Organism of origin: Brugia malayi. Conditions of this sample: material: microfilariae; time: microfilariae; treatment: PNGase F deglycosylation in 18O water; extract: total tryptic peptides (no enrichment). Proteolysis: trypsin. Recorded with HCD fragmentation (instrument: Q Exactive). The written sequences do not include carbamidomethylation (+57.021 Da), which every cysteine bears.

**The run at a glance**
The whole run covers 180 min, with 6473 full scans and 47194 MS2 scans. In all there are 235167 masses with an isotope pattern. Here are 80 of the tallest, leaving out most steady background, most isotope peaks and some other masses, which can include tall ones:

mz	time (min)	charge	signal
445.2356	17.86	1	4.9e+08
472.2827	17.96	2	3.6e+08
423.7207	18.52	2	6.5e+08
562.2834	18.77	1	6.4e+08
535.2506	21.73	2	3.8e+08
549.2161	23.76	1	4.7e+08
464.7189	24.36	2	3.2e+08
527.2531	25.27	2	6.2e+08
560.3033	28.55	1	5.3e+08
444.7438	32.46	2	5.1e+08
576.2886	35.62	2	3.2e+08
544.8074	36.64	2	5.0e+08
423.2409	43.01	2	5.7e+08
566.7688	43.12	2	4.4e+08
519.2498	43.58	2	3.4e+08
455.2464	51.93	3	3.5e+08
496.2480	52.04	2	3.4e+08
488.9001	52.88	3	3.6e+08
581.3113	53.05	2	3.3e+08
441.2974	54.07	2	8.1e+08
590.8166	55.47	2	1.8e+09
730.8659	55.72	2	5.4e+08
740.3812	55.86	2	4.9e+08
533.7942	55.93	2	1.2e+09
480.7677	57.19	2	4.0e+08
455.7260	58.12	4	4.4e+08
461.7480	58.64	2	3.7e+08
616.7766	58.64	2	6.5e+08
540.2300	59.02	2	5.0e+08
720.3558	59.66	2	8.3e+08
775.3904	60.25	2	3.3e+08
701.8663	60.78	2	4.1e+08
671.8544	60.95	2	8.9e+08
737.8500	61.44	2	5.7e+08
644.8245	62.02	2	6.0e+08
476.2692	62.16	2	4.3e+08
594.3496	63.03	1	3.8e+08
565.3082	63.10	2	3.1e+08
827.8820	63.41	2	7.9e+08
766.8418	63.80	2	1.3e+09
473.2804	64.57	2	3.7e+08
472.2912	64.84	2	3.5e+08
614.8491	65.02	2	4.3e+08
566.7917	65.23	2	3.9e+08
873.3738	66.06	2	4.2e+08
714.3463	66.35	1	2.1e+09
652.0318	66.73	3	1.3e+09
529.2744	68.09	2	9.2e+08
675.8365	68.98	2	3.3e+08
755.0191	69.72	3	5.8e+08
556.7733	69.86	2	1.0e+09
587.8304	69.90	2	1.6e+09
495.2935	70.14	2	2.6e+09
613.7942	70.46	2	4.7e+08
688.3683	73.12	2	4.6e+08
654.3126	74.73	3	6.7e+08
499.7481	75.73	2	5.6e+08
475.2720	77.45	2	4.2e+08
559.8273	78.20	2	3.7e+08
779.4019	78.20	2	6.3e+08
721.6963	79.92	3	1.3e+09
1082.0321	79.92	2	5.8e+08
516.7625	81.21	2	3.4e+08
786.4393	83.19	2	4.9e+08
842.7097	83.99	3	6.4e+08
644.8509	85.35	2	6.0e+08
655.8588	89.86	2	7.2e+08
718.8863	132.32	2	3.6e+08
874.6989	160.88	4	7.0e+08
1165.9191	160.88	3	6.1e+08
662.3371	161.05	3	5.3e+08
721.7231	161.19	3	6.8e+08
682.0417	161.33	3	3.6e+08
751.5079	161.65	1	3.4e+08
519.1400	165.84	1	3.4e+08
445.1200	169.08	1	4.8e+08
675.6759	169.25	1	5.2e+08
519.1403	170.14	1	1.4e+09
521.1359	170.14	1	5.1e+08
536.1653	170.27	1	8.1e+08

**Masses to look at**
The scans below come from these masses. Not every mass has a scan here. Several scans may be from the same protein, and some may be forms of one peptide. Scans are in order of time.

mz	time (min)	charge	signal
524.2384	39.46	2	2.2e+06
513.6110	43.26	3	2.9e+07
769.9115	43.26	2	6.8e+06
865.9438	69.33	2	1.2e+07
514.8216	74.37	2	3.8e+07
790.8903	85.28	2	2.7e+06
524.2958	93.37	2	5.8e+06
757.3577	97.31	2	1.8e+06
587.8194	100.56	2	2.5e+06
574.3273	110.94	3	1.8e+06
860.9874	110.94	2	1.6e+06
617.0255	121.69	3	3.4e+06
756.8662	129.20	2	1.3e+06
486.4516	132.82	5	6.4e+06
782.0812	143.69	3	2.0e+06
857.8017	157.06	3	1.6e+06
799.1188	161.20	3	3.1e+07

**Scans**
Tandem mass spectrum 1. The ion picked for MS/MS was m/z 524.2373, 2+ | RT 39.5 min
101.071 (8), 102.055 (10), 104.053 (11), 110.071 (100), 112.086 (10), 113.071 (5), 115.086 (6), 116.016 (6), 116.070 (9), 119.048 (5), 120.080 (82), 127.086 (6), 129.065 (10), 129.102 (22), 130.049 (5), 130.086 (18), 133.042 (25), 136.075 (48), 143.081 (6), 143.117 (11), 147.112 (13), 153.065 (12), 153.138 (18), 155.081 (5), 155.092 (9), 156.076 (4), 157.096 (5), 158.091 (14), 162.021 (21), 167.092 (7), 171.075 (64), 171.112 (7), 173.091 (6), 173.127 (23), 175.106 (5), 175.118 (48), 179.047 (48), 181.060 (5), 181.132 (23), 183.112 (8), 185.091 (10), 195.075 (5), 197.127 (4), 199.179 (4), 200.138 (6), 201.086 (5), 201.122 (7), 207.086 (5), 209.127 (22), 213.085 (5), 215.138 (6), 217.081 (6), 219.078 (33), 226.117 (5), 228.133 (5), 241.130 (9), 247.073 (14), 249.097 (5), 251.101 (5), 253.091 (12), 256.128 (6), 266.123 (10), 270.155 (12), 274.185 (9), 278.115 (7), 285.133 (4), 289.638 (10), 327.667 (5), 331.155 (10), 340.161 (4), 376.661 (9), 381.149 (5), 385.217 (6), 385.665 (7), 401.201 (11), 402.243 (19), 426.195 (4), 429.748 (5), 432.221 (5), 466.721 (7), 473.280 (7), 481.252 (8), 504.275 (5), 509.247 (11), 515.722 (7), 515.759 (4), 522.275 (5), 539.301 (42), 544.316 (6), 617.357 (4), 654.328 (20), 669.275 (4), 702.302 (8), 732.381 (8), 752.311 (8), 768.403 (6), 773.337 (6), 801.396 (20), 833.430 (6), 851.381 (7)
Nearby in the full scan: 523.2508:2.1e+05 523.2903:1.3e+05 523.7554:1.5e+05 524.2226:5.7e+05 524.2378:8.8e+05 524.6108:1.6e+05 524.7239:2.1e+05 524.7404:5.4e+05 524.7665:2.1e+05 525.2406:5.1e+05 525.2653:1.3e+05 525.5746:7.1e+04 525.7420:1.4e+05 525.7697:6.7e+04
Identified fragments:
  175.118 y_1
  274.185 y_2
  402.243 y_3
  539.301 y_4
  270.155 y_4++
  654.328 y_5
  327.667 y_5++
  801.396 y_6
  401.201 y_6++
  466.721 y_7++
  247.073 b_2
  158.091 y_1-NH3
  385.217 y_3-NH3
  522.275 y_4-NH3
  219.078 a_2
  515.722 prec-NH3++
  381.149 internal DHQ
  101.071 imm Q
  104.053 imm M
  110.071 imm H
  112.086 imm R-NH3
  120.080 imm F
ID: DMFDHQVR, probability 99%
Protein: Glycerol-3-phosphate dehydrogenase [NAD(+)] (Bm13970, A0A1I9G4K6)

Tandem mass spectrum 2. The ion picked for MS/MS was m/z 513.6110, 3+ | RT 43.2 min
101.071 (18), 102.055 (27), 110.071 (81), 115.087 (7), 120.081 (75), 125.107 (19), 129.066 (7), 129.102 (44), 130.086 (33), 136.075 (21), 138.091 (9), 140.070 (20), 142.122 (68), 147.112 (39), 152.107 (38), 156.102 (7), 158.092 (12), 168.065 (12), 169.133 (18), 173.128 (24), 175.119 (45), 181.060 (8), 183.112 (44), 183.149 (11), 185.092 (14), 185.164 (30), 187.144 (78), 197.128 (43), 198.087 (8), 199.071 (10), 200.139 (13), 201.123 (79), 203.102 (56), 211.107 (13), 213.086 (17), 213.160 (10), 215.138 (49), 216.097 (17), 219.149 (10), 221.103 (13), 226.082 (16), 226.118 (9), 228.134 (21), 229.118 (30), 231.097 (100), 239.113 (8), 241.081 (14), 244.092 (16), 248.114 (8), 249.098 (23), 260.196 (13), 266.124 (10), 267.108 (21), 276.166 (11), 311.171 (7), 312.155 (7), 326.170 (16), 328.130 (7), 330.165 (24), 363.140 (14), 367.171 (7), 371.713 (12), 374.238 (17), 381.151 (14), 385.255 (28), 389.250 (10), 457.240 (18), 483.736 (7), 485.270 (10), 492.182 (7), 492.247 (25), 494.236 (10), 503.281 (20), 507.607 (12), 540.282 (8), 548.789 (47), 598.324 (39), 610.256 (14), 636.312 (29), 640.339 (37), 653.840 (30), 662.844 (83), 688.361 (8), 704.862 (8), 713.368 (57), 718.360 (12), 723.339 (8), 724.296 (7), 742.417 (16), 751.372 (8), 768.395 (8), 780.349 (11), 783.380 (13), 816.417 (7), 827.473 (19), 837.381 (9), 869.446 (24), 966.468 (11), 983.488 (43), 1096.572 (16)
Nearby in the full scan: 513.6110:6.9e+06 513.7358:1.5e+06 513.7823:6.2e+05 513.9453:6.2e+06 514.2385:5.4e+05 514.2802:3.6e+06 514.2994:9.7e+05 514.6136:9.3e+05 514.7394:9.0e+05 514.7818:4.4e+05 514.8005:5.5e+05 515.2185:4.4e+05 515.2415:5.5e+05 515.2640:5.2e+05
Identified fragments:
  147.112 y_1
  260.196 y_2
  374.238 y_3
  503.281 y_4
  640.339 y_5
  768.395 y_6
  869.446 y_7
  983.488 y_8
  492.247 y_8++
  1096.572 y_9
  548.789 y_9++
  598.324 y_10++
  662.844 y_11++
  713.368 y_12++
  215.138 b_2
  129.102 y_1-H2O
  130.086 y_1-NH3
  485.270 y_4-H2O
  751.372 y_6-NH3
  966.468 y_8-NH3
  483.736 y_8-NH3++
  540.282 y_9-NH3++
  653.840 y_11-H2O++
  704.862 y_12-NH3++
  197.128 b_2-H2O
  326.170 b_3-H2O
  187.144 a_2
  507.607 prec-H2O+++
  312.155 internal TEV-H2O
  330.165 internal TEV
  363.140 internal HEN-H2O
  367.171 internal TQH
  381.151 internal HEN
  457.240 internal INTQ
  494.236 internal HENI
  101.071 imm Q
  102.055 imm E
  110.071 imm H
ID: LTEVINTQHENIK, probability 99%
Protein: Glycerol-3-phosphate dehydrogenase [NAD(+)] (Bm13970, A0A1I9G4K6)

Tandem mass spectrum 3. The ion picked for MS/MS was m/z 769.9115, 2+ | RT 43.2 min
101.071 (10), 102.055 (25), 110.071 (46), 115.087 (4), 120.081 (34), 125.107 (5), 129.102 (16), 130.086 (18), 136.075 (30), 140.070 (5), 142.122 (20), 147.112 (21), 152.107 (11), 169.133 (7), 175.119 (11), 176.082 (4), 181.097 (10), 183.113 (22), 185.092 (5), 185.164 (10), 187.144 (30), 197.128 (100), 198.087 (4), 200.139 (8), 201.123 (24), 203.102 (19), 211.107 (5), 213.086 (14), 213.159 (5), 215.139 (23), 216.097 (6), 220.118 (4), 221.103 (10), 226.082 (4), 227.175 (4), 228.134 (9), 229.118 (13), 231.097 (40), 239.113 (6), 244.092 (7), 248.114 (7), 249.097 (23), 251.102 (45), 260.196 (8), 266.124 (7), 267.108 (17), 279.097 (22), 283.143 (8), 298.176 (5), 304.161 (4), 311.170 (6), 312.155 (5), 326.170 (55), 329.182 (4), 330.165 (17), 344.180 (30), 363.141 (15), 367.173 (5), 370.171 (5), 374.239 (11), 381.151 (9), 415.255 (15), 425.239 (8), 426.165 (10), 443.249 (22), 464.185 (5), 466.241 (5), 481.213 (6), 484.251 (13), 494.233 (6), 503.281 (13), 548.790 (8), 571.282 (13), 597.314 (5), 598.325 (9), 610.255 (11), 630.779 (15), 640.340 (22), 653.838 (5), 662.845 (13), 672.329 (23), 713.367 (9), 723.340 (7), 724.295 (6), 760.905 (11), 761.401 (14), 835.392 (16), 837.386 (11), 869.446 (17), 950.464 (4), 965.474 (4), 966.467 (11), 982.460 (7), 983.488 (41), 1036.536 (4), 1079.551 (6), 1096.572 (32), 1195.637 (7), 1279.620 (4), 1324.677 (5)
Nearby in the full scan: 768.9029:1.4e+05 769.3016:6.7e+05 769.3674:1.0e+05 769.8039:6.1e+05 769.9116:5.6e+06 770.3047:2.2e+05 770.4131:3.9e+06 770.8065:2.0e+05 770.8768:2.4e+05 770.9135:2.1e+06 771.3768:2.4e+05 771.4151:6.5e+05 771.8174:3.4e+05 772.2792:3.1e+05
Same neutral mass as scan 2, in a different charge state and at about the same time. Shared peaks include scan 2's y_5, y_7, y_8, y_9, y_9++, y_10++, y_11++ and y_12++.
Identified fragments:
  147.112 y_1
  260.196 y_2
  374.239 y_3
  503.281 y_4
  640.340 y_5
  869.446 y_7
  983.488 y_8
  1096.572 y_9
  548.790 y_9++
  1195.637 y_10
  598.325 y_10++
  1324.677 y_11
  662.845 y_11++
  713.367 y_12++
  215.139 b_2
  344.180 b_3
  443.249 b_4
  1036.536 b_9
  1279.620 b_11
  129.102 y_1-H2O
  130.086 y_1-NH3
  965.474 y_8-H2O
  966.467 y_8-NH3
  1079.551 y_9-NH3
  653.838 y_11-H2O++
  197.128 b_2-H2O
  326.170 b_3-H2O
  425.239 b_4-H2O
  187.144 a_2
  415.255 a_4
  760.905 prec-H2O++
  761.401 prec-NH3++
  185.164 internal VI-CO
  198.087 internal NT-H2O
  200.139 internal IN-CO
  201.123 internal EV-CO
  203.102 internal TE-CO
  211.107 internal EV-H2O
  213.086 internal TE-H2O
  213.159 internal VI
  216.097 internal NT
  226.082 internal EN-H2O
  228.134 internal IN
  229.118 internal EV
  231.097 internal TE
  239.113 internal HE-CO
  244.092 internal EN
  249.097 internal HE-H2O
  266.124 internal QH
  267.108 internal HE
  311.170 internal INT-H2O
  312.155 internal TEV-H2O
  329.182 internal INT
  330.165 internal TEV
  363.141 internal HEN-H2O
  367.173 internal TQH
  381.151 internal HEN
  481.213 internal NTQH
  494.233 internal HENI
  101.071 imm Q
  102.055 imm E
  110.071 imm H
ID: LTEVINTQHENIK, probability 99%
Protein: Glycerol-3-phosphate dehydrogenase [NAD(+)] (Bm13970, A0A1I9G4K6)

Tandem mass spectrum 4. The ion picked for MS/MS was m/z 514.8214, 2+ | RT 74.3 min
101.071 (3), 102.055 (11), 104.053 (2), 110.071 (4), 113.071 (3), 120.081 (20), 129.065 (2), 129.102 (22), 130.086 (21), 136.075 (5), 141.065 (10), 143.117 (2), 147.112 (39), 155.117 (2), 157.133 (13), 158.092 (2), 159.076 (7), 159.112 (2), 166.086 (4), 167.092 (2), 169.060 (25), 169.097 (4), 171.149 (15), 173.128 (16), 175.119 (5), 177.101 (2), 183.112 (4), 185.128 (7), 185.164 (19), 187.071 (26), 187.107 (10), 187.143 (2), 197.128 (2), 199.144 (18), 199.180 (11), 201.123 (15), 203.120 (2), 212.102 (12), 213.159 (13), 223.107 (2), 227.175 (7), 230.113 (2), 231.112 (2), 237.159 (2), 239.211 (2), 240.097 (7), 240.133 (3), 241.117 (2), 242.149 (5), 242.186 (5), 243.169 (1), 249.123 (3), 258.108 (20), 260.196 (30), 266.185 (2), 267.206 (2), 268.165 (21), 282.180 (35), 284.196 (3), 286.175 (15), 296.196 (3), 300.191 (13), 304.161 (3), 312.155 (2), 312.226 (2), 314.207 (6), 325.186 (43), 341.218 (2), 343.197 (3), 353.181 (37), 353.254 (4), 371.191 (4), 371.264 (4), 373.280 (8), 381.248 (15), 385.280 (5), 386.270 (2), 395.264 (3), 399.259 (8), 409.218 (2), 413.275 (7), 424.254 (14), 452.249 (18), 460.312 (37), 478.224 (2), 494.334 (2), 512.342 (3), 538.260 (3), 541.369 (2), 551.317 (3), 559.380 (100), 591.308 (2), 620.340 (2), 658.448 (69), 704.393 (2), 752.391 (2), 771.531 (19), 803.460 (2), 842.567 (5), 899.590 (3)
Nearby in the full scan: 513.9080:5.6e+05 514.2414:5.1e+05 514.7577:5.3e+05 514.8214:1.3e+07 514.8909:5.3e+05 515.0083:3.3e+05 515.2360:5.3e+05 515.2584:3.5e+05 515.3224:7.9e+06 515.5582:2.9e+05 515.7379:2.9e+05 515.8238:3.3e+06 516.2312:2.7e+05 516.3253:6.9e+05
Identified fragments:
  147.112 y_1
  260.196 y_2
  373.280 y_3
  460.312 y_4
  559.380 y_5
  658.448 y_6
  771.531 y_7
  386.270 y_7++
  842.567 y_8
  899.590 y_9
  187.071 b_2
  258.108 b_3
  371.191 b_4
  129.102 y_1-H2O
  130.086 y_1-NH3
  242.186 y_2-H2O
  243.169 y_2-NH3
  541.369 y_5-H2O
  413.275 y_8-NH3++
  169.060 b_2-H2O
  240.097 b_3-H2O
  353.181 b_4-H2O
  452.249 b_5-H2O
  551.317 b_6-H2O
  102.055 a_1
  159.076 a_2
  230.113 a_3
  343.197 a_4
  101.071 internal GA-CO
  129.065 internal GA
  157.133 internal AL-CO
  159.112 internal VS-CO
  169.097 internal VS-H2O
  171.149 internal VV-CO
  173.128 internal SL-CO
  183.112 internal SL-H2O
  185.128 internal AL
  185.164 internal LV-CO
  187.107 internal VS
  199.144 internal VV
  199.180 internal LI-CO
  201.123 internal SL
  213.159 internal LV
  227.175 internal LI
  242.149 internal GAL
  268.165 internal VVS-H2O
  282.180 internal VSL-H2O
  284.196 internal ALV
  286.175 internal VVS
  296.196 internal SLI-H2O
  300.191 internal VSL
  312.226 internal LVV
  314.207 internal SLI
  341.218 internal GALV
  399.259 internal LVVS
ID: EGALVVSLIK, probability 99%
Protein: Glycerol-3-phosphate dehydrogenase [NAD(+)] (Bm13970, A0A1I9G4K6)

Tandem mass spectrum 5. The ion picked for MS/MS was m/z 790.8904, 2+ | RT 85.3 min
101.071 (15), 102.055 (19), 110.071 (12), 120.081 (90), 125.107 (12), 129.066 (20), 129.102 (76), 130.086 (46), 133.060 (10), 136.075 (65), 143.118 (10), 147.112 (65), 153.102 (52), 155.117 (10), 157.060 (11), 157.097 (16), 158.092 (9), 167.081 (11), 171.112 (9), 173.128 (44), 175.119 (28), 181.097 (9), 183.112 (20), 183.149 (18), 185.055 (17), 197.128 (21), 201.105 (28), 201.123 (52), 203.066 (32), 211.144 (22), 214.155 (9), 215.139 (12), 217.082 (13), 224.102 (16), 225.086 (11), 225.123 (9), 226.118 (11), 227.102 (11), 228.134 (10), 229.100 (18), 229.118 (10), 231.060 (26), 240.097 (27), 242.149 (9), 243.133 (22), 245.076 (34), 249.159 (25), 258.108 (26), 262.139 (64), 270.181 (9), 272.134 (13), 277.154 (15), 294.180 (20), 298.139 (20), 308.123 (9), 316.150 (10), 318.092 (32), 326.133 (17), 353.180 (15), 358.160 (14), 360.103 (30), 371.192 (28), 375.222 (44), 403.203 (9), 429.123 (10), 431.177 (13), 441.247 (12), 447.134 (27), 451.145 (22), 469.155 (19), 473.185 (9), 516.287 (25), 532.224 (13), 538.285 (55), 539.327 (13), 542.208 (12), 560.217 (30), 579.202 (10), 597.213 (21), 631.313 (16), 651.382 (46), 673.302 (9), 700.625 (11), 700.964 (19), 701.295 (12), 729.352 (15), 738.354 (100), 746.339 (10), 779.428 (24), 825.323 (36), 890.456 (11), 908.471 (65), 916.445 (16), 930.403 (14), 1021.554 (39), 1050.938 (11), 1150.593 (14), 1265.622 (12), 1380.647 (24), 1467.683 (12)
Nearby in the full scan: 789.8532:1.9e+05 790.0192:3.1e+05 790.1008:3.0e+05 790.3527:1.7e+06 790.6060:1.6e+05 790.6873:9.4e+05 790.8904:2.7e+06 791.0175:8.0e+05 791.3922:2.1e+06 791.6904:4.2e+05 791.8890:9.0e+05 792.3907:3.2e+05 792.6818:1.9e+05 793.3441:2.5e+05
Identified fragments:
  147.112 y_1
  262.139 y_2
  375.222 y_3
  538.285 y_4
  779.428 y_6
  908.471 y_7
  1021.554 y_8
  1150.593 y_9
  1265.622 y_10
  1380.647 y_11
  1467.683 y_12
  201.123 b_2
  316.150 b_3
  431.177 b_4
  560.217 b_5
  673.302 b_6
  930.403 b_8
  129.102 y_1-H2O
  130.086 y_1-NH3
  890.456 y_7-H2O
  183.112 b_2-H2O
  298.139 b_3-H2O
  542.208 b_5-H2O
  173.128 a_2
  532.224 a_5
  318.092 internal SDD
  353.180 internal IEQ-H2O
  358.160 internal DEI
  360.103 internal DDE
  371.192 internal IEQ
  447.134 internal SDDE
  473.185 internal DDEI
  101.071 imm Q
  102.055 imm E
  136.075 imm Y
ID: LSDDEIEQLYLDK, probability 99%
Protein: Beta-catenin-like protein 1 (Bm3408, A0A4E9FJV3)

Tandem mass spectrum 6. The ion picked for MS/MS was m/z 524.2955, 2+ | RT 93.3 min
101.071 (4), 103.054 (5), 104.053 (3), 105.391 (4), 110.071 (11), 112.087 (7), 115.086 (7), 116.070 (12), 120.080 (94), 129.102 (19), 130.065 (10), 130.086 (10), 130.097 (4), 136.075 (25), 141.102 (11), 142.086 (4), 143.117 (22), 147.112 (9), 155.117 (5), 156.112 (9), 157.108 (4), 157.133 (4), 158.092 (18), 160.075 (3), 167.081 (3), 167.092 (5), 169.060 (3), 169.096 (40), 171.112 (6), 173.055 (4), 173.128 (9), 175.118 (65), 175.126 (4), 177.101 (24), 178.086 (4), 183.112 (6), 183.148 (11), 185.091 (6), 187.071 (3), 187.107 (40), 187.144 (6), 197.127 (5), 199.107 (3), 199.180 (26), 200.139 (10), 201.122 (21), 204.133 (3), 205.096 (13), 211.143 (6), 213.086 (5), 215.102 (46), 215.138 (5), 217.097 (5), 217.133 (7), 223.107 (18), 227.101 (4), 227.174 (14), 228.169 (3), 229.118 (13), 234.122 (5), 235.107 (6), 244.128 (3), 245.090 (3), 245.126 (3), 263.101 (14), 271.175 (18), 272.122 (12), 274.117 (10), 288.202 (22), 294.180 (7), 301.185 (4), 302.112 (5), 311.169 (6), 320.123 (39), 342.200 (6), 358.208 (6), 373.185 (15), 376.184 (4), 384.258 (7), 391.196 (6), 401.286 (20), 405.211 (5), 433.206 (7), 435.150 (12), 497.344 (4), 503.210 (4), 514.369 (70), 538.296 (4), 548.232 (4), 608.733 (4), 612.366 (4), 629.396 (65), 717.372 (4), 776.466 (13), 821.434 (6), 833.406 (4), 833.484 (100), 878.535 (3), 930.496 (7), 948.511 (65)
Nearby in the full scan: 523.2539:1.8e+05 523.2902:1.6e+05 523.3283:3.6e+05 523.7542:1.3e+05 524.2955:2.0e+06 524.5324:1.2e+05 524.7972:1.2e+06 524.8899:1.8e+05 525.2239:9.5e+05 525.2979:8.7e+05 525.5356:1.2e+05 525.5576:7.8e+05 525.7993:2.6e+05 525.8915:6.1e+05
Identified fragments:
  175.118 y_1
  288.202 y_2
  401.286 y_3
  514.369 y_4
  629.396 y_5
  776.466 y_6
  833.484 y_7
  948.511 y_8
  215.102 b_2
  272.122 b_3
  157.108 y_1-H2O
  158.092 y_1-NH3
  271.175 y_2-NH3
  384.258 y_3-NH3
  497.344 y_4-NH3
  612.366 y_5-NH3
  930.496 y_8-H2O
  187.107 a_2
  244.128 a_3
  173.055 internal DG
  177.101 internal GF-CO
  199.180 internal LL-CO
  201.122 internal DL-CO
  205.096 internal GF
  227.174 internal LL
  229.118 internal DL
  235.107 internal FD-CO
  263.101 internal FD
  320.123 internal DGF
  342.200 internal DLL
  376.184 internal FDL
  433.206 internal GFDL
  435.150 internal DGFD
  112.087 imm R-NH3
  120.080 imm F
ID: VDGFDLLLR, probability 99%
Protein: Beta-catenin-like protein 1 (Bm3408, A0A4E9FJV3)

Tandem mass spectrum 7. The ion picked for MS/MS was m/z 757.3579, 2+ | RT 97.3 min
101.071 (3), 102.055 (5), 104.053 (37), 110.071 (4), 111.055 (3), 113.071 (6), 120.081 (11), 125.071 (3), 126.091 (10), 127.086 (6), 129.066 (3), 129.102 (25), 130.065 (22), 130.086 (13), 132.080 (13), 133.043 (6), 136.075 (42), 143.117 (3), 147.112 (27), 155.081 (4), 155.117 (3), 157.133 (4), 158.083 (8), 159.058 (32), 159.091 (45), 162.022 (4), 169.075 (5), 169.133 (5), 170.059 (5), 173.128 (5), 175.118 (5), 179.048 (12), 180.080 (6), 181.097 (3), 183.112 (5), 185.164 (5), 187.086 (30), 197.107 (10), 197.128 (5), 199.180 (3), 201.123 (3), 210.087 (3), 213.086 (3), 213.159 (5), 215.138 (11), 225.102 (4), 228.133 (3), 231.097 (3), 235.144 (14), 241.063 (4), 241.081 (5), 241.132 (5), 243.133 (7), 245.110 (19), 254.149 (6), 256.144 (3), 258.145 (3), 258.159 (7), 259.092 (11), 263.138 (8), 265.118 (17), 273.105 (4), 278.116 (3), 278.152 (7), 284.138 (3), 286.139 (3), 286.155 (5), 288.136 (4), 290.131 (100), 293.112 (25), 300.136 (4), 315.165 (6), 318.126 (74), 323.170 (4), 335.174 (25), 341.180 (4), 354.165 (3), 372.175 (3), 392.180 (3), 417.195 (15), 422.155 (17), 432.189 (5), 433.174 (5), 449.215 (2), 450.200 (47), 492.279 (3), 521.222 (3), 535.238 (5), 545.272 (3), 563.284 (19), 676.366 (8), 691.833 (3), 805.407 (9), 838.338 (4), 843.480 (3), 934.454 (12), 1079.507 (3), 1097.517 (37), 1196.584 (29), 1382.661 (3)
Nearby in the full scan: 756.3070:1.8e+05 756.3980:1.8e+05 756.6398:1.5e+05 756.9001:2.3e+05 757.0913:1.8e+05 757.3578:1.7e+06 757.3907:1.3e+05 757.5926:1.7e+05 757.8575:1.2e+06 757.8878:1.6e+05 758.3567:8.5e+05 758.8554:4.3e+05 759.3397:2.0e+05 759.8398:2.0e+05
Identified fragments:
  147.112 y_1
  278.152 y_2
  335.174 y_3
  450.200 y_4
  563.284 y_5
  676.366 y_6
  805.407 y_7
  934.454 y_8
  1097.517 y_9
  1196.584 y_10
  1382.661 y_11
  691.833 y_11++
  318.126 b_2
  417.195 b_3
  838.338 b_6
  129.102 y_1-H2O
  130.086 y_1-NH3
  432.189 y_4-H2O
  433.174 y_4-NH3
  1079.507 y_9-H2O
  290.131 a_2
  215.138 internal EI-CO
  231.097 internal EE-CO
  235.144 internal VY-CO
  241.081 internal EE-H2O
  243.133 internal EI
  258.159 internal WV-CO
  259.092 internal EE
  263.138 internal VY
  265.118 internal YE-CO
  286.139 internal IN[Deamidated]G
  286.155 internal WV
  293.112 internal YE
  354.165 internal EEI-H2O
  372.175 internal EEI
  392.180 internal VYE
  422.155 internal YEE
  449.215 internal WVY
  521.222 internal VYEE
  535.238 internal YEEI
  102.055 imm E
  104.053 imm M
  136.075 imm Y
  159.091 imm W
ID: MWVYEEIIN[Deamidated]GMK, probability 99%
Protein: Glycerol-3-phosphate dehydrogenase [NAD(+)] (Bm13970, A0A1I9G4K6)

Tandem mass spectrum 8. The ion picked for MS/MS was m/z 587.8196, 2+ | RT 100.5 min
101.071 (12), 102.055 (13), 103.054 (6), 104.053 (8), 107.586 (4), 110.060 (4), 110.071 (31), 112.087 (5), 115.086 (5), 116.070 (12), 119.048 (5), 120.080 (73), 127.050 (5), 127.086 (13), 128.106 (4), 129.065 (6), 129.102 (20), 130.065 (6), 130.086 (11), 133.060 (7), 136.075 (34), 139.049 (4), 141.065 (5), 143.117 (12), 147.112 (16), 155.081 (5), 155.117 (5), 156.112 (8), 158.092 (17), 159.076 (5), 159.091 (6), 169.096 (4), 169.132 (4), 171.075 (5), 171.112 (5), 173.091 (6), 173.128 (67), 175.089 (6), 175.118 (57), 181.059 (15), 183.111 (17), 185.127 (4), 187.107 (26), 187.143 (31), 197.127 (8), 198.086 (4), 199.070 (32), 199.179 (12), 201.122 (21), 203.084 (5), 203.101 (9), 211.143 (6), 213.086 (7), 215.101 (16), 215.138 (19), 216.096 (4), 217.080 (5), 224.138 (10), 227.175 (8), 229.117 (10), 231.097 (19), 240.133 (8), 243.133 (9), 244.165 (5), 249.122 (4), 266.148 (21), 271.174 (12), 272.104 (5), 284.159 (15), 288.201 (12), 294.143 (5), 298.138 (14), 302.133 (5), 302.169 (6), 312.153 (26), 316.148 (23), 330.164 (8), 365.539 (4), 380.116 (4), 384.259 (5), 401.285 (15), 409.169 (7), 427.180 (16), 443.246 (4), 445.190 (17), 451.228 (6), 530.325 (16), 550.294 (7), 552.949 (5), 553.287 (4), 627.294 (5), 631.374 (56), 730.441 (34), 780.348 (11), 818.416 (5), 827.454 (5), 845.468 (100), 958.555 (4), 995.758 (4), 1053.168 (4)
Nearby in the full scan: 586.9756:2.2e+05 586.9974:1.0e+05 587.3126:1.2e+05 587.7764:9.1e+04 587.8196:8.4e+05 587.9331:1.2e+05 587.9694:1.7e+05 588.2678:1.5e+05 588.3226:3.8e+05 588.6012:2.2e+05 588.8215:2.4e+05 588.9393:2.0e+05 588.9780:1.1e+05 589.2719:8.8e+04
Identified fragments:
  175.118 y_1
  288.201 y_2
  401.285 y_3
  530.325 y_4
  631.374 y_5
  730.441 y_6
  845.468 y_7
  958.555 y_8
  217.080 b_2
  330.164 b_3
  445.190 b_4
  158.092 y_1-NH3
  271.174 y_2-NH3
  384.259 y_3-NH3
  827.454 y_7-H2O
  199.070 b_2-H2O
  312.153 b_3-H2O
  427.180 b_4-H2O
  627.294 b_6-H2O
  102.055 a_1
  302.169 a_3
  298.138 internal SID-H2O
  316.148 internal SID
  443.246 internal VTEI
  112.087 imm R-NH3
ID: [Acetyl]-SSIDVTEILR, probability 99%
Protein: Beta-catenin-like protein 1 (Bm3408, A0A4E9FJV3)

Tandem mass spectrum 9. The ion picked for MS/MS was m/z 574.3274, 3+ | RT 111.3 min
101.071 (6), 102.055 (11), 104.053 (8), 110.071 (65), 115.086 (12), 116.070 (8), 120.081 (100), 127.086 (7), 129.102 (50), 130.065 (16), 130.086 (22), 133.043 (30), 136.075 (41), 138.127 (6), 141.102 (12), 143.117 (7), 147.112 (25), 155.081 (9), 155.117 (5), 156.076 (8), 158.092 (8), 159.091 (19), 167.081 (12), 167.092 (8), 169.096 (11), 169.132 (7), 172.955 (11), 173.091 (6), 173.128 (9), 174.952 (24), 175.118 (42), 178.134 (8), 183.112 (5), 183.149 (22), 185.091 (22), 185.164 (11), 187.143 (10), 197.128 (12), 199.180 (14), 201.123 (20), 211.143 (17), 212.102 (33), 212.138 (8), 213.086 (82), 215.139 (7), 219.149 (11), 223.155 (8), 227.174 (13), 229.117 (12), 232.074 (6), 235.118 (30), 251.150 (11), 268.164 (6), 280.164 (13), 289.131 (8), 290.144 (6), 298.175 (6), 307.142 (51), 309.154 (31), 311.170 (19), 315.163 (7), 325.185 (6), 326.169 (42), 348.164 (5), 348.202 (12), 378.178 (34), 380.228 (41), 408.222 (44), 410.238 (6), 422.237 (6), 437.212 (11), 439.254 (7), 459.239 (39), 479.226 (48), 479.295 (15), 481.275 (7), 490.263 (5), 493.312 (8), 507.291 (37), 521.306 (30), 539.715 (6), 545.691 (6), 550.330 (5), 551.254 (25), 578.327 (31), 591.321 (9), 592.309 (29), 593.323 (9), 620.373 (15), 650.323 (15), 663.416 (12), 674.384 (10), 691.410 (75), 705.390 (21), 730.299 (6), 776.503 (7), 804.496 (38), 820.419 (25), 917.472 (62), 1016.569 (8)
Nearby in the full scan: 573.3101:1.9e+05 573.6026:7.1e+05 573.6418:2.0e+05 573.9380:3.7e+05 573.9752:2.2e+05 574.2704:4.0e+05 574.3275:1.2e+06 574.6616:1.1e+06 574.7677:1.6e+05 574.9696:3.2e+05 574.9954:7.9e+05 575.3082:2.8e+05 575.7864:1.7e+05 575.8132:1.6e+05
Identified fragments:
  147.112 y_1
  307.142 y_2
  378.178 y_3
  479.226 y_4
  592.309 y_5
  705.390 y_6
  820.419 y_7
  917.472 y_8
  459.239 y_8++
  211.143 b_2
  422.237 b_4
  521.306 b_5
  620.373 b_6
  691.410 b_7
  804.496 b_8
  1016.569 b_10
  129.102 y_1-H2O
  130.086 y_1-NH3
  289.131 y_2-H2O
  674.384 b_7-NH3
  183.149 a_2
  493.312 a_5
  663.416 a_7
  776.503 a_8
  309.154 internal PPN
  311.170 internal PNV
  326.169 internal IPD
  408.222 internal PPNV
  410.238 internal PNVV
  439.254 internal IPDL
  481.275 internal PNVVA
  507.291 internal PPNVV
  578.327 internal PPNVVA
  133.043 imm C(cam)
ID: LPPNVVAIPDLLTACK, probability 99%
Protein: Glycerol-3-phosphate dehydrogenase [NAD(+)] (Bm13970, A0A1I9G4K6)

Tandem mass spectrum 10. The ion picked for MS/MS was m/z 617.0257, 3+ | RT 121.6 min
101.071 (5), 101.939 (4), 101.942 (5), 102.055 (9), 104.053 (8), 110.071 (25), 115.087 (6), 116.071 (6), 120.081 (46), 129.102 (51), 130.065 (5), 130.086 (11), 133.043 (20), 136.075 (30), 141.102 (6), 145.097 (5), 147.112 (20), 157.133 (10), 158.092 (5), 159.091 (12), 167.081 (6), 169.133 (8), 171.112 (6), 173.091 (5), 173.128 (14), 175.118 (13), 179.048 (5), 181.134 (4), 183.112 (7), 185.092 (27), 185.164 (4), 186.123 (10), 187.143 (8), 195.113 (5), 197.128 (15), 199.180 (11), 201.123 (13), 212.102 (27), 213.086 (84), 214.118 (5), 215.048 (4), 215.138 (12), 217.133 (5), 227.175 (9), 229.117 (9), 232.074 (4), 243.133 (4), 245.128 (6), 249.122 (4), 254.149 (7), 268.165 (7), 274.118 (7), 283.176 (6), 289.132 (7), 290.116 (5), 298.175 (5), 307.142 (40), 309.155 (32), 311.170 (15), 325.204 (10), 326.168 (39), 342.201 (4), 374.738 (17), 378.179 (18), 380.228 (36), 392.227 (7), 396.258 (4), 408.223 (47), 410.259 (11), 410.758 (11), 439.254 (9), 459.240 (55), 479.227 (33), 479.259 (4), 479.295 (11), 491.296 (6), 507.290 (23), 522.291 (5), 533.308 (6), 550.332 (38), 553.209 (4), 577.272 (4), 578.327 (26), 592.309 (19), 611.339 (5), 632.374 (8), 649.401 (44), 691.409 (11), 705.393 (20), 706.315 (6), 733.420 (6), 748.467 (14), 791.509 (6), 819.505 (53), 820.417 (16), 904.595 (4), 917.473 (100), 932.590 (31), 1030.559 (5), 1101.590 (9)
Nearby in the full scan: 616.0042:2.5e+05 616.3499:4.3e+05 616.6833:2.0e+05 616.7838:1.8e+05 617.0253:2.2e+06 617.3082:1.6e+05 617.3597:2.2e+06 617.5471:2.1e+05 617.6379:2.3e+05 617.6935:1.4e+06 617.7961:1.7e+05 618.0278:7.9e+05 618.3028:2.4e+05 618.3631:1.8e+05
Against scan 9, this peptide measures about 128.09 Da heavier. Recurring here: that scan's y_2, y_3, y_4, y_5, y_6, y_7, y_8 and y_8++. Shifted by that mass: scan 9's b_4 to 550.332 (b_5 here), b_5 to 649.401 (b_6 here), b_6 to 748.467 (b_7 here), b_7 to 819.505 (b_8 here), b_8 to 932.590 (b_9 here).
Identified fragments:
  147.112 y_1
  307.142 y_2
  378.179 y_3
  479.227 y_4
  592.309 y_5
  705.393 y_6
  820.417 y_7
  917.473 y_8
  459.240 y_8++
  1030.559 y_9
  1101.590 y_10
  550.332 b_5
  649.401 b_6
  325.204 b_6++
  748.467 b_7
  374.738 b_7++
  819.505 b_8
  410.259 b_8++
  932.590 b_9
  129.102 y_1-H2O
  130.086 y_1-NH3
  289.132 y_2-H2O
  290.116 y_2-NH3
  533.308 b_5-NH3
  632.374 b_6-NH3
  791.509 a_8
  904.595 a_9
  309.155 internal PPN
  311.170 internal PNV
  326.168 internal IPD
  342.201 internal DLL
  408.223 internal PPNV
  439.254 internal IPDL
  507.290 internal PPNVV
  578.327 internal PPNVVA
  611.339 internal PDLLTA
  133.043 imm C(cam)
  410.758 b_8++ iso1
ID: KLPPNVVAIPDLLTACK, probability 99%
Protein: Glycerol-3-phosphate dehydrogenase [NAD(+)] (Bm13970, A0A1I9G4K6)

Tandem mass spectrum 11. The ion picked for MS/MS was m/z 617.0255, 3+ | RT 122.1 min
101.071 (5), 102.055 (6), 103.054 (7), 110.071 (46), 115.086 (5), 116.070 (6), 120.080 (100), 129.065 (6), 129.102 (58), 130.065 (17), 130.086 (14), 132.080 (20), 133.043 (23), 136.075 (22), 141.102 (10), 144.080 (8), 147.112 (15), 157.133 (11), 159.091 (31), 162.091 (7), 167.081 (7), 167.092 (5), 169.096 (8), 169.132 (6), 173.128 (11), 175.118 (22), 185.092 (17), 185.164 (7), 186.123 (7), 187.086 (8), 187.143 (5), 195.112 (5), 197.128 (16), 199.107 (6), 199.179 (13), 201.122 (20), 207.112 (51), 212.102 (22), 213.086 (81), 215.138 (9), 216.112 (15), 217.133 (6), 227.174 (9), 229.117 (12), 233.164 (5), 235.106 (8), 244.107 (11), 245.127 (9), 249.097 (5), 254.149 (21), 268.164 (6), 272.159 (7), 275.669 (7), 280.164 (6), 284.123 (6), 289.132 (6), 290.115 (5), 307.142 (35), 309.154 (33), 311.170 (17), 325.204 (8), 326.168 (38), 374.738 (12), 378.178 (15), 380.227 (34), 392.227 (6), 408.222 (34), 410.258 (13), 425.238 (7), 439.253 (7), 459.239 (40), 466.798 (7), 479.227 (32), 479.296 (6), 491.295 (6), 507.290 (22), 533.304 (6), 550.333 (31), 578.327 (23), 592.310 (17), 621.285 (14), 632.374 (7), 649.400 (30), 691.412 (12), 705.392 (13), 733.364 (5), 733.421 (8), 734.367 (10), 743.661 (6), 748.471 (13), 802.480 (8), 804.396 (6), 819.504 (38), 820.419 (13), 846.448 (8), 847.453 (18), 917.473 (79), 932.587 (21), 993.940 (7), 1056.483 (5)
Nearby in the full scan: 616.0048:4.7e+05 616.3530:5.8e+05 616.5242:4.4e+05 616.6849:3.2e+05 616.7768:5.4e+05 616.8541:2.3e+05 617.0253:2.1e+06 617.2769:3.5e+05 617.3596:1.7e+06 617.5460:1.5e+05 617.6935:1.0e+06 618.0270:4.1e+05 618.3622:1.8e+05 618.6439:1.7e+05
Same precursor as scan 10. Recurring here: that scan's y_2, y_3, y_4, y_5, y_6, y_7, y_8 and y_8++.
Identified fragments:
  147.112 y_1
  307.142 y_2
  378.178 y_3
  479.227 y_4
  592.310 y_5
  705.392 y_6
  820.419 y_7
  917.473 y_8
  459.239 y_8++
  550.333 b_5
  275.669 b_5++
  649.400 b_6
  325.204 b_6++
  748.471 b_7
  374.738 b_7++
  819.504 b_8
  410.258 b_8++
  932.587 b_9
  466.798 b_9++
  129.102 y_1-H2O
  130.086 y_1-NH3
  289.132 y_2-H2O
  290.115 y_2-NH3
  533.304 b_5-NH3
  632.374 b_6-NH3
  802.480 b_8-NH3
  309.154 internal PPN
  311.170 internal PNV
  326.168 internal IPD
  408.222 internal PPNV
  439.253 internal IPDL
  507.290 internal PPNVV
  578.327 internal PPNVVA
  133.043 imm C(cam)
ID: KLPPNVVAIPDLLTACK, probability 99%
Protein: Glycerol-3-phosphate dehydrogenase [NAD(+)] (Bm13970, A0A1I9G4K6)

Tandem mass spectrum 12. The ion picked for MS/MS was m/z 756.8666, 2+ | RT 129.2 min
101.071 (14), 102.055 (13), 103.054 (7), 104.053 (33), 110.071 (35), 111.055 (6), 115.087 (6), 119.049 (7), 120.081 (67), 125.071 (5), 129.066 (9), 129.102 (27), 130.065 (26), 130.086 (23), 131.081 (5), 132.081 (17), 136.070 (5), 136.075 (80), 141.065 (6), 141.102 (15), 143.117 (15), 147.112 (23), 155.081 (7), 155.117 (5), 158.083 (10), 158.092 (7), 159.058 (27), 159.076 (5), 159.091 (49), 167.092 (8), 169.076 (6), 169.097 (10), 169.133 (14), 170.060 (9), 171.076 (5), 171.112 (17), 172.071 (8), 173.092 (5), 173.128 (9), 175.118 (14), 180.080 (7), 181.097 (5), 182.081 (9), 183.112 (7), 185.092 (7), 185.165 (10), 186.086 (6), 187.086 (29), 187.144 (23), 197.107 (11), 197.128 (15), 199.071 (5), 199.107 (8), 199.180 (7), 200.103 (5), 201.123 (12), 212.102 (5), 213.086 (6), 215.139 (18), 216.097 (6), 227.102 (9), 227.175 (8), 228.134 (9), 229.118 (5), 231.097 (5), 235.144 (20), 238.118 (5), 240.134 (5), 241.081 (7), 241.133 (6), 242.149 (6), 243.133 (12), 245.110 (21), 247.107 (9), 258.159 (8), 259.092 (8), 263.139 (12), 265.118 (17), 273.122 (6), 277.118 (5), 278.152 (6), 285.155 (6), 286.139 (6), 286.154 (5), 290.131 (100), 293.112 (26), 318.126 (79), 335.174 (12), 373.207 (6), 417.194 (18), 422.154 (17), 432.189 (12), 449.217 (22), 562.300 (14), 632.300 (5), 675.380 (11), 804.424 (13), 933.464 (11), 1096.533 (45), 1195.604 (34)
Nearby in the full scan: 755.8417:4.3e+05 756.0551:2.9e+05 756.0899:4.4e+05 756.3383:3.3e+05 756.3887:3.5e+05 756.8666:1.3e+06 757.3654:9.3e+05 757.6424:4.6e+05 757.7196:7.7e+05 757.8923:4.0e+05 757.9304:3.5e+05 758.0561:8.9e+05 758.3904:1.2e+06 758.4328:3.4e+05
Compared with scan 7, this peptide measures about 0.98 Da lighter. Shared peaks include that scan's b_2, b_3, y_1, y_2 and y_3. Moved by the same mass: that scan's y_4 to 449.217, y_5 to 562.300, y_6 to 675.380, y_7 to 804.424, y_8 to 933.464.
Identified fragments:
  147.112 y_1
  278.152 y_2
  335.174 y_3
  449.217 y_4
  562.300 y_5
  675.380 y_6
  804.424 y_7
  933.464 y_8
  1096.533 y_9
  1195.604 y_10
  318.126 b_2
  417.194 b_3
  129.102 y_1-H2O
  130.086 y_1-NH3
  432.189 y_4-NH3
  290.131 a_2
  285.155 internal ING
  422.154 internal YEE
  102.055 imm E
  104.053 imm M
  136.075 imm Y
  159.091 imm W
ID: MWVYEEIINGMK, probability 99%
Protein: Glycerol-3-phosphate dehydrogenase [NAD(+)] (Bm13970, A0A1I9G4K6)

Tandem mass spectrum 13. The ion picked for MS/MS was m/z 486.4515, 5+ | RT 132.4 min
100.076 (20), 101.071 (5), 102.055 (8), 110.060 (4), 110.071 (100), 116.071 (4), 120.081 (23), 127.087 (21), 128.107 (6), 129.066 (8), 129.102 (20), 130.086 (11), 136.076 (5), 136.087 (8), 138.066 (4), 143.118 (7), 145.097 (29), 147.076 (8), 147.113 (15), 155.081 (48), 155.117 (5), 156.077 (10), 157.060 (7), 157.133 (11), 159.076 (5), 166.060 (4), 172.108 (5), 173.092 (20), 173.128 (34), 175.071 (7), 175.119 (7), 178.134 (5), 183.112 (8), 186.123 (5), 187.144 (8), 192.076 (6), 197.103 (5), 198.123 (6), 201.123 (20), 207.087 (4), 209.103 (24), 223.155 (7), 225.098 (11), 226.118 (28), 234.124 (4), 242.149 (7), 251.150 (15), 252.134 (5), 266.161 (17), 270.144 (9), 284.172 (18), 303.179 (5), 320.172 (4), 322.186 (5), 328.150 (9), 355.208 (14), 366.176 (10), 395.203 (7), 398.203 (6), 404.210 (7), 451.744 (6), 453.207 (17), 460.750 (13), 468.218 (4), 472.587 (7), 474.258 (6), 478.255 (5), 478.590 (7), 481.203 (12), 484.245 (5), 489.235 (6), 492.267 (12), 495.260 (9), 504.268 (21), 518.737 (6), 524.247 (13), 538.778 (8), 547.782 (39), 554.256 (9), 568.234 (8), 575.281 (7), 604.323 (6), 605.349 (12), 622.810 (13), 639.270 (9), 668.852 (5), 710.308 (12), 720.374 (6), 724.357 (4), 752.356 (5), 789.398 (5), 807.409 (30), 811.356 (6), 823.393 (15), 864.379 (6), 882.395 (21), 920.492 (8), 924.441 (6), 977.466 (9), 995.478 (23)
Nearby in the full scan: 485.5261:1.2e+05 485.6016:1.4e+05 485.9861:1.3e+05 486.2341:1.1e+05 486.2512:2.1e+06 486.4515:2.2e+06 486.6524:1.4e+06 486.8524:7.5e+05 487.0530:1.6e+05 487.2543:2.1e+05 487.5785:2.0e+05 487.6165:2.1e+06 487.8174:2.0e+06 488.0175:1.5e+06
Identified fragments: nothing assigned
ID: not identified

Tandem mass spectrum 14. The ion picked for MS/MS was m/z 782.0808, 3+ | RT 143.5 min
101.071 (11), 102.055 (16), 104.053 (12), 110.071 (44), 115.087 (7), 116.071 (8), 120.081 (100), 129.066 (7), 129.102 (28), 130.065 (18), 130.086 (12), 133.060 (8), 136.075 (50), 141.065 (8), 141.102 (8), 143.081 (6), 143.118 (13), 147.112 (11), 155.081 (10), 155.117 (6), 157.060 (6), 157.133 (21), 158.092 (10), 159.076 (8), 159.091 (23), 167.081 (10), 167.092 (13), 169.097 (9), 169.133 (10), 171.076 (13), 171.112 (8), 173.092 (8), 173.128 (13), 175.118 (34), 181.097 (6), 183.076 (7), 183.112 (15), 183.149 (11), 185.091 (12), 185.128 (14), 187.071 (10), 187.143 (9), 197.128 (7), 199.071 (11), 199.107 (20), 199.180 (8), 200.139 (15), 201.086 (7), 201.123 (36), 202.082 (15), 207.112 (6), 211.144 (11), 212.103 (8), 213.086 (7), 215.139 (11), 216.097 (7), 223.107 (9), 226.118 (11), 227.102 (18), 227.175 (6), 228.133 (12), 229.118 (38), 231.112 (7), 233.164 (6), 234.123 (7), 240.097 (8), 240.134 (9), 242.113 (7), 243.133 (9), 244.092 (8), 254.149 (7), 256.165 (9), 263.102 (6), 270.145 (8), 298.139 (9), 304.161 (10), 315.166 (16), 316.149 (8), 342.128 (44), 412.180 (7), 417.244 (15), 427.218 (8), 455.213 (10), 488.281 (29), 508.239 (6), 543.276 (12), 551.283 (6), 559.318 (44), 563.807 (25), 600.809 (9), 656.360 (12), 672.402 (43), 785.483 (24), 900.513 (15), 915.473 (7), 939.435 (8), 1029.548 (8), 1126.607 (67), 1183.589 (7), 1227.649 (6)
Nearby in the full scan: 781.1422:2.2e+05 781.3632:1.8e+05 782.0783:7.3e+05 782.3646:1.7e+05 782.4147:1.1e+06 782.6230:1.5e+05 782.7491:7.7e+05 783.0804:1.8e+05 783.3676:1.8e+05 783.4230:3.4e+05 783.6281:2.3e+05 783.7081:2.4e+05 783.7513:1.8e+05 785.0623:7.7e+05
Identified fragments:
  175.118 y_1
  304.161 y_2
  417.244 y_3
  488.281 y_4
  559.318 y_5
  672.402 y_6
  785.483 y_7
  900.513 y_8
  1029.548 y_9
  1126.607 y_10
  563.807 y_10++
  1227.649 y_11
  229.118 b_2
  543.276 b_5
  656.360 b_6
  915.473 b_9
  158.092 y_1-NH3
  201.123 a_2
  256.165 internal LAA
  298.139 internal DIS-H2O
  315.166 internal ISN
  316.149 internal DIS
  342.128 internal PED
  455.213 internal PEDI
  102.055 imm E
ID: IDISNLSTATTTPEDILAALER, probability 98%
Protein: Beta-catenin-like protein 1 (Bm3408, A0A4E9FJV3)

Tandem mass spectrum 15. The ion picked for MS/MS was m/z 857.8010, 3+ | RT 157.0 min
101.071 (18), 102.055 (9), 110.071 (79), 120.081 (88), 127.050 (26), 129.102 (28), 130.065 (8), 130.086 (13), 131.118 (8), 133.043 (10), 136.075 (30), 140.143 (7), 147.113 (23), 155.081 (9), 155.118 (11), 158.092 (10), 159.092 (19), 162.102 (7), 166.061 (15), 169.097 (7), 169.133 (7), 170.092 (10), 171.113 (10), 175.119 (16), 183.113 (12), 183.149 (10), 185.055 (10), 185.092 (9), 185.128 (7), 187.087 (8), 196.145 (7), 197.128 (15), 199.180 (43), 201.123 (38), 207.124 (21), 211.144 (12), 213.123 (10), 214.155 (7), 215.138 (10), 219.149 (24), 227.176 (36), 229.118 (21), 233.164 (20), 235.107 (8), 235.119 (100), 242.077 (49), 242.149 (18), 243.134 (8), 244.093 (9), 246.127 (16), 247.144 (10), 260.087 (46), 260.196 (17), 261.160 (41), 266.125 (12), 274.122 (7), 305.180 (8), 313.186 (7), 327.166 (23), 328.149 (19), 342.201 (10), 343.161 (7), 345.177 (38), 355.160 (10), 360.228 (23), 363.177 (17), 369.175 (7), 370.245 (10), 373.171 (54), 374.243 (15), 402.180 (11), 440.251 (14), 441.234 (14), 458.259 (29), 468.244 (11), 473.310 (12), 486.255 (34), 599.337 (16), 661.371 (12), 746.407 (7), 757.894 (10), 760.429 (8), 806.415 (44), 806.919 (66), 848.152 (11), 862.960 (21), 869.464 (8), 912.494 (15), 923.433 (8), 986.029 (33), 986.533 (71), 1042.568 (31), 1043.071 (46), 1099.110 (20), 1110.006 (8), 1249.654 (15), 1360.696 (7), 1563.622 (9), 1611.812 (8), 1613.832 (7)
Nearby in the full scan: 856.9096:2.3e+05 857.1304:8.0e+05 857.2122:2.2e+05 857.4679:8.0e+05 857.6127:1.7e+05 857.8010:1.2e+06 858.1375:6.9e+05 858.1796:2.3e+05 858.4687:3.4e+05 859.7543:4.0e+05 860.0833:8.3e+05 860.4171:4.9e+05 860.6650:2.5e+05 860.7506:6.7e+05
Identified fragments:
  147.113 y_1
  260.196 y_2
  661.371 y_5
  760.429 y_6
  1249.654 y_10
  757.894 y_12++
  1611.812 y_13
  806.415 y_13++
  862.960 y_14++
  912.494 y_15++
  986.029 y_16++
  1042.568 y_17++
  1099.110 y_18++
  260.087 b_3
  373.171 b_4
  486.255 b_5
  599.337 b_6
  746.407 b_7
  129.102 y_1-H2O
  130.086 y_1-NH3
  370.245 y_3-H2O
  1360.696 y_11-NH3
  127.050 b_2-H2O
  242.077 b_3-H2O
  355.160 b_4-H2O
  468.244 b_5-H2O
  345.177 a_4
  458.259 a_5
  342.201 internal DIL
  343.161 internal VEN
  360.228 internal IFV
  363.177 internal PHQ
  374.243 internal LIF
  402.180 internal CIQ
  473.310 internal LIFV
  101.071 imm Q
  102.055 imm E
  110.071 imm H
  120.081 imm F
  133.043 imm C(cam)
  806.919 y_13++ iso1
  986.533 y_16++ iso1
  1043.071 y_17++ iso1
ID: GSDILIFVIPHQFVENVCIQLK selected as M+2, probability 99%
Protein: Glycerol-3-phosphate dehydrogenase [NAD(+)] (Bm13970, A0A1I9G4K6)

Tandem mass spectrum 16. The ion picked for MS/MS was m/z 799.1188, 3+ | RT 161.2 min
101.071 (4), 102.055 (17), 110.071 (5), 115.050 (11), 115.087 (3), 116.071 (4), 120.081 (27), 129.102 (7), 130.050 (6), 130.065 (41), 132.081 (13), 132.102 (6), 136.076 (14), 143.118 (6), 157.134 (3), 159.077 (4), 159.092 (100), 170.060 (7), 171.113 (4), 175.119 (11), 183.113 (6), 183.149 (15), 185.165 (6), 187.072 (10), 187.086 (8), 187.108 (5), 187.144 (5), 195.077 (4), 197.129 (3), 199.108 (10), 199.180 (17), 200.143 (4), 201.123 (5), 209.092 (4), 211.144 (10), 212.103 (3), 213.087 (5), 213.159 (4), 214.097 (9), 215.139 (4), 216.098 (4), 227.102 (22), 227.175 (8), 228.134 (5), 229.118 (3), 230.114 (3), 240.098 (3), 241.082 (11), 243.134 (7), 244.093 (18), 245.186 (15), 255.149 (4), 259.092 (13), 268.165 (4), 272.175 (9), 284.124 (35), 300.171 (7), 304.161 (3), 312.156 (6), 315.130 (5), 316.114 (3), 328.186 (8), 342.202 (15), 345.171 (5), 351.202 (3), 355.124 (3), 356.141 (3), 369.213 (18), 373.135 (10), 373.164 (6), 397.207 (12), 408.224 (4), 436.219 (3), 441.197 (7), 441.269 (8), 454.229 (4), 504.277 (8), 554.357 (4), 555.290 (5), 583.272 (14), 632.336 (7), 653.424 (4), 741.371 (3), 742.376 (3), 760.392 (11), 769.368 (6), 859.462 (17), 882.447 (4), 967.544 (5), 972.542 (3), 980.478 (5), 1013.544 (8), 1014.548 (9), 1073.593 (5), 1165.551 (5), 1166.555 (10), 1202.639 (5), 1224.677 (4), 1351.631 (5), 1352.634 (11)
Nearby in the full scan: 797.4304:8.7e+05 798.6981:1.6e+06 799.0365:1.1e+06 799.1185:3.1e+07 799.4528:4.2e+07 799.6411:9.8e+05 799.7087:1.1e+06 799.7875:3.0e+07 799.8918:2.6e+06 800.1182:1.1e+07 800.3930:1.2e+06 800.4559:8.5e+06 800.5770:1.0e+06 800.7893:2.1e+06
Identified fragments:
  175.119 y_1
  304.161 y_2
  504.277 y_4
  632.336 y_5
  760.392 y_6
  859.462 y_7
  972.542 y_8
  1073.593 y_9
  1202.639 y_10
  227.175 b_2
  342.202 b_3
  441.269 b_4
  554.357 b_5
  653.424 b_6
  967.544 b_9
  199.180 a_2
  101.071 imm Q
  102.055 imm E
ID: LIDVLVADQLIETLVQQSIER, probability 99%
Protein: Beta-catenin-like protein 1 (Bm3408, A0A4E9FJV3)

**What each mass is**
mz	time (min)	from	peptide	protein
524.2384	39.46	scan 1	DMFDHQVR	Glycerol-3-phosphate dehydrogenase [NAD(+)] (A0A1I9G4K6)
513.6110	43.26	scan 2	LTEVINTQHENIK	Glycerol-3-phosphate dehydrogenase [NAD(+)] (A0A1I9G4K6)
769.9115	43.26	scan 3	LTEVINTQHENIK	Glycerol-3-phosphate dehydrogenase [NAD(+)] (A0A1I9G4K6)
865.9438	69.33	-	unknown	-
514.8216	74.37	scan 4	EGALVVSLIK	Glycerol-3-phosphate dehydrogenase [NAD(+)] (A0A1I9G4K6)
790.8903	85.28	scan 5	LSDDEIEQLYLDK	Beta-catenin-like protein 1 (A0A4E9FJV3)
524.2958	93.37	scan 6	VDGFDLLLR	Beta-catenin-like protein 1 (A0A4E9FJV3)
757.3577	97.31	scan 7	MWVYEEIIN[Deamidated]GMK	Glycerol-3-phosphate dehydrogenase [NAD(+)] (A0A1I9G4K6)
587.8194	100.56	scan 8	[Acetyl]-SSIDVTEILR	Beta-catenin-like protein 1 (A0A4E9FJV3)
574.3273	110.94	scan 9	LPPNVVAIPDLLTACK	Glycerol-3-phosphate dehydrogenase [NAD(+)] (A0A1I9G4K6)
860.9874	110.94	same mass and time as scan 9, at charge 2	LPPNVVAIPDLLTACK	Glycerol-3-phosphate dehydrogenase [NAD(+)] (A0A1I9G4K6)
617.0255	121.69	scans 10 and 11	KLPPNVVAIPDLLTACK	Glycerol-3-phosphate dehydrogenase [NAD(+)] (A0A1I9G4K6)
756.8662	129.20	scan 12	MWVYEEIINGMK	Glycerol-3-phosphate dehydrogenase [NAD(+)] (A0A1I9G4K6)
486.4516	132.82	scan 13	unknown	-
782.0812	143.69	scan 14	IDISNLSTATTTPEDILAALER	Beta-catenin-like protein 1 (A0A4E9FJV3)
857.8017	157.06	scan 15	GSDILIFVIPHQFVENVCIQLK selected as M+2	Glycerol-3-phosphate dehydrogenase [NAD(+)] (A0A1I9G4K6)
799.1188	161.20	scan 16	LIDVLVADQLIETLVQQSIER	Beta-catenin-like protein 1 (A0A4E9FJV3)

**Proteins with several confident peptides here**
- Scans 1, 2, 3, 4, 7, 9, 10, 11, 12 and 15: 7 peptides of Glycerol-3-phosphate dehydrogenase [NAD(+)] (Bm13970, A0A1I9G4K6). These scans cover residues 52-84, 90-128 and 133-142 of its 367 residues.
- Scans 5, 6, 8, 14 and 16: 5 peptides of Beta-catenin-like protein 1 (Bm3408, A0A4E9FJV3). These scans cover residues 1149-1158, 1170-1191, 1306-1326, 1407-1415 and 1579-1591 of its 1673 residues.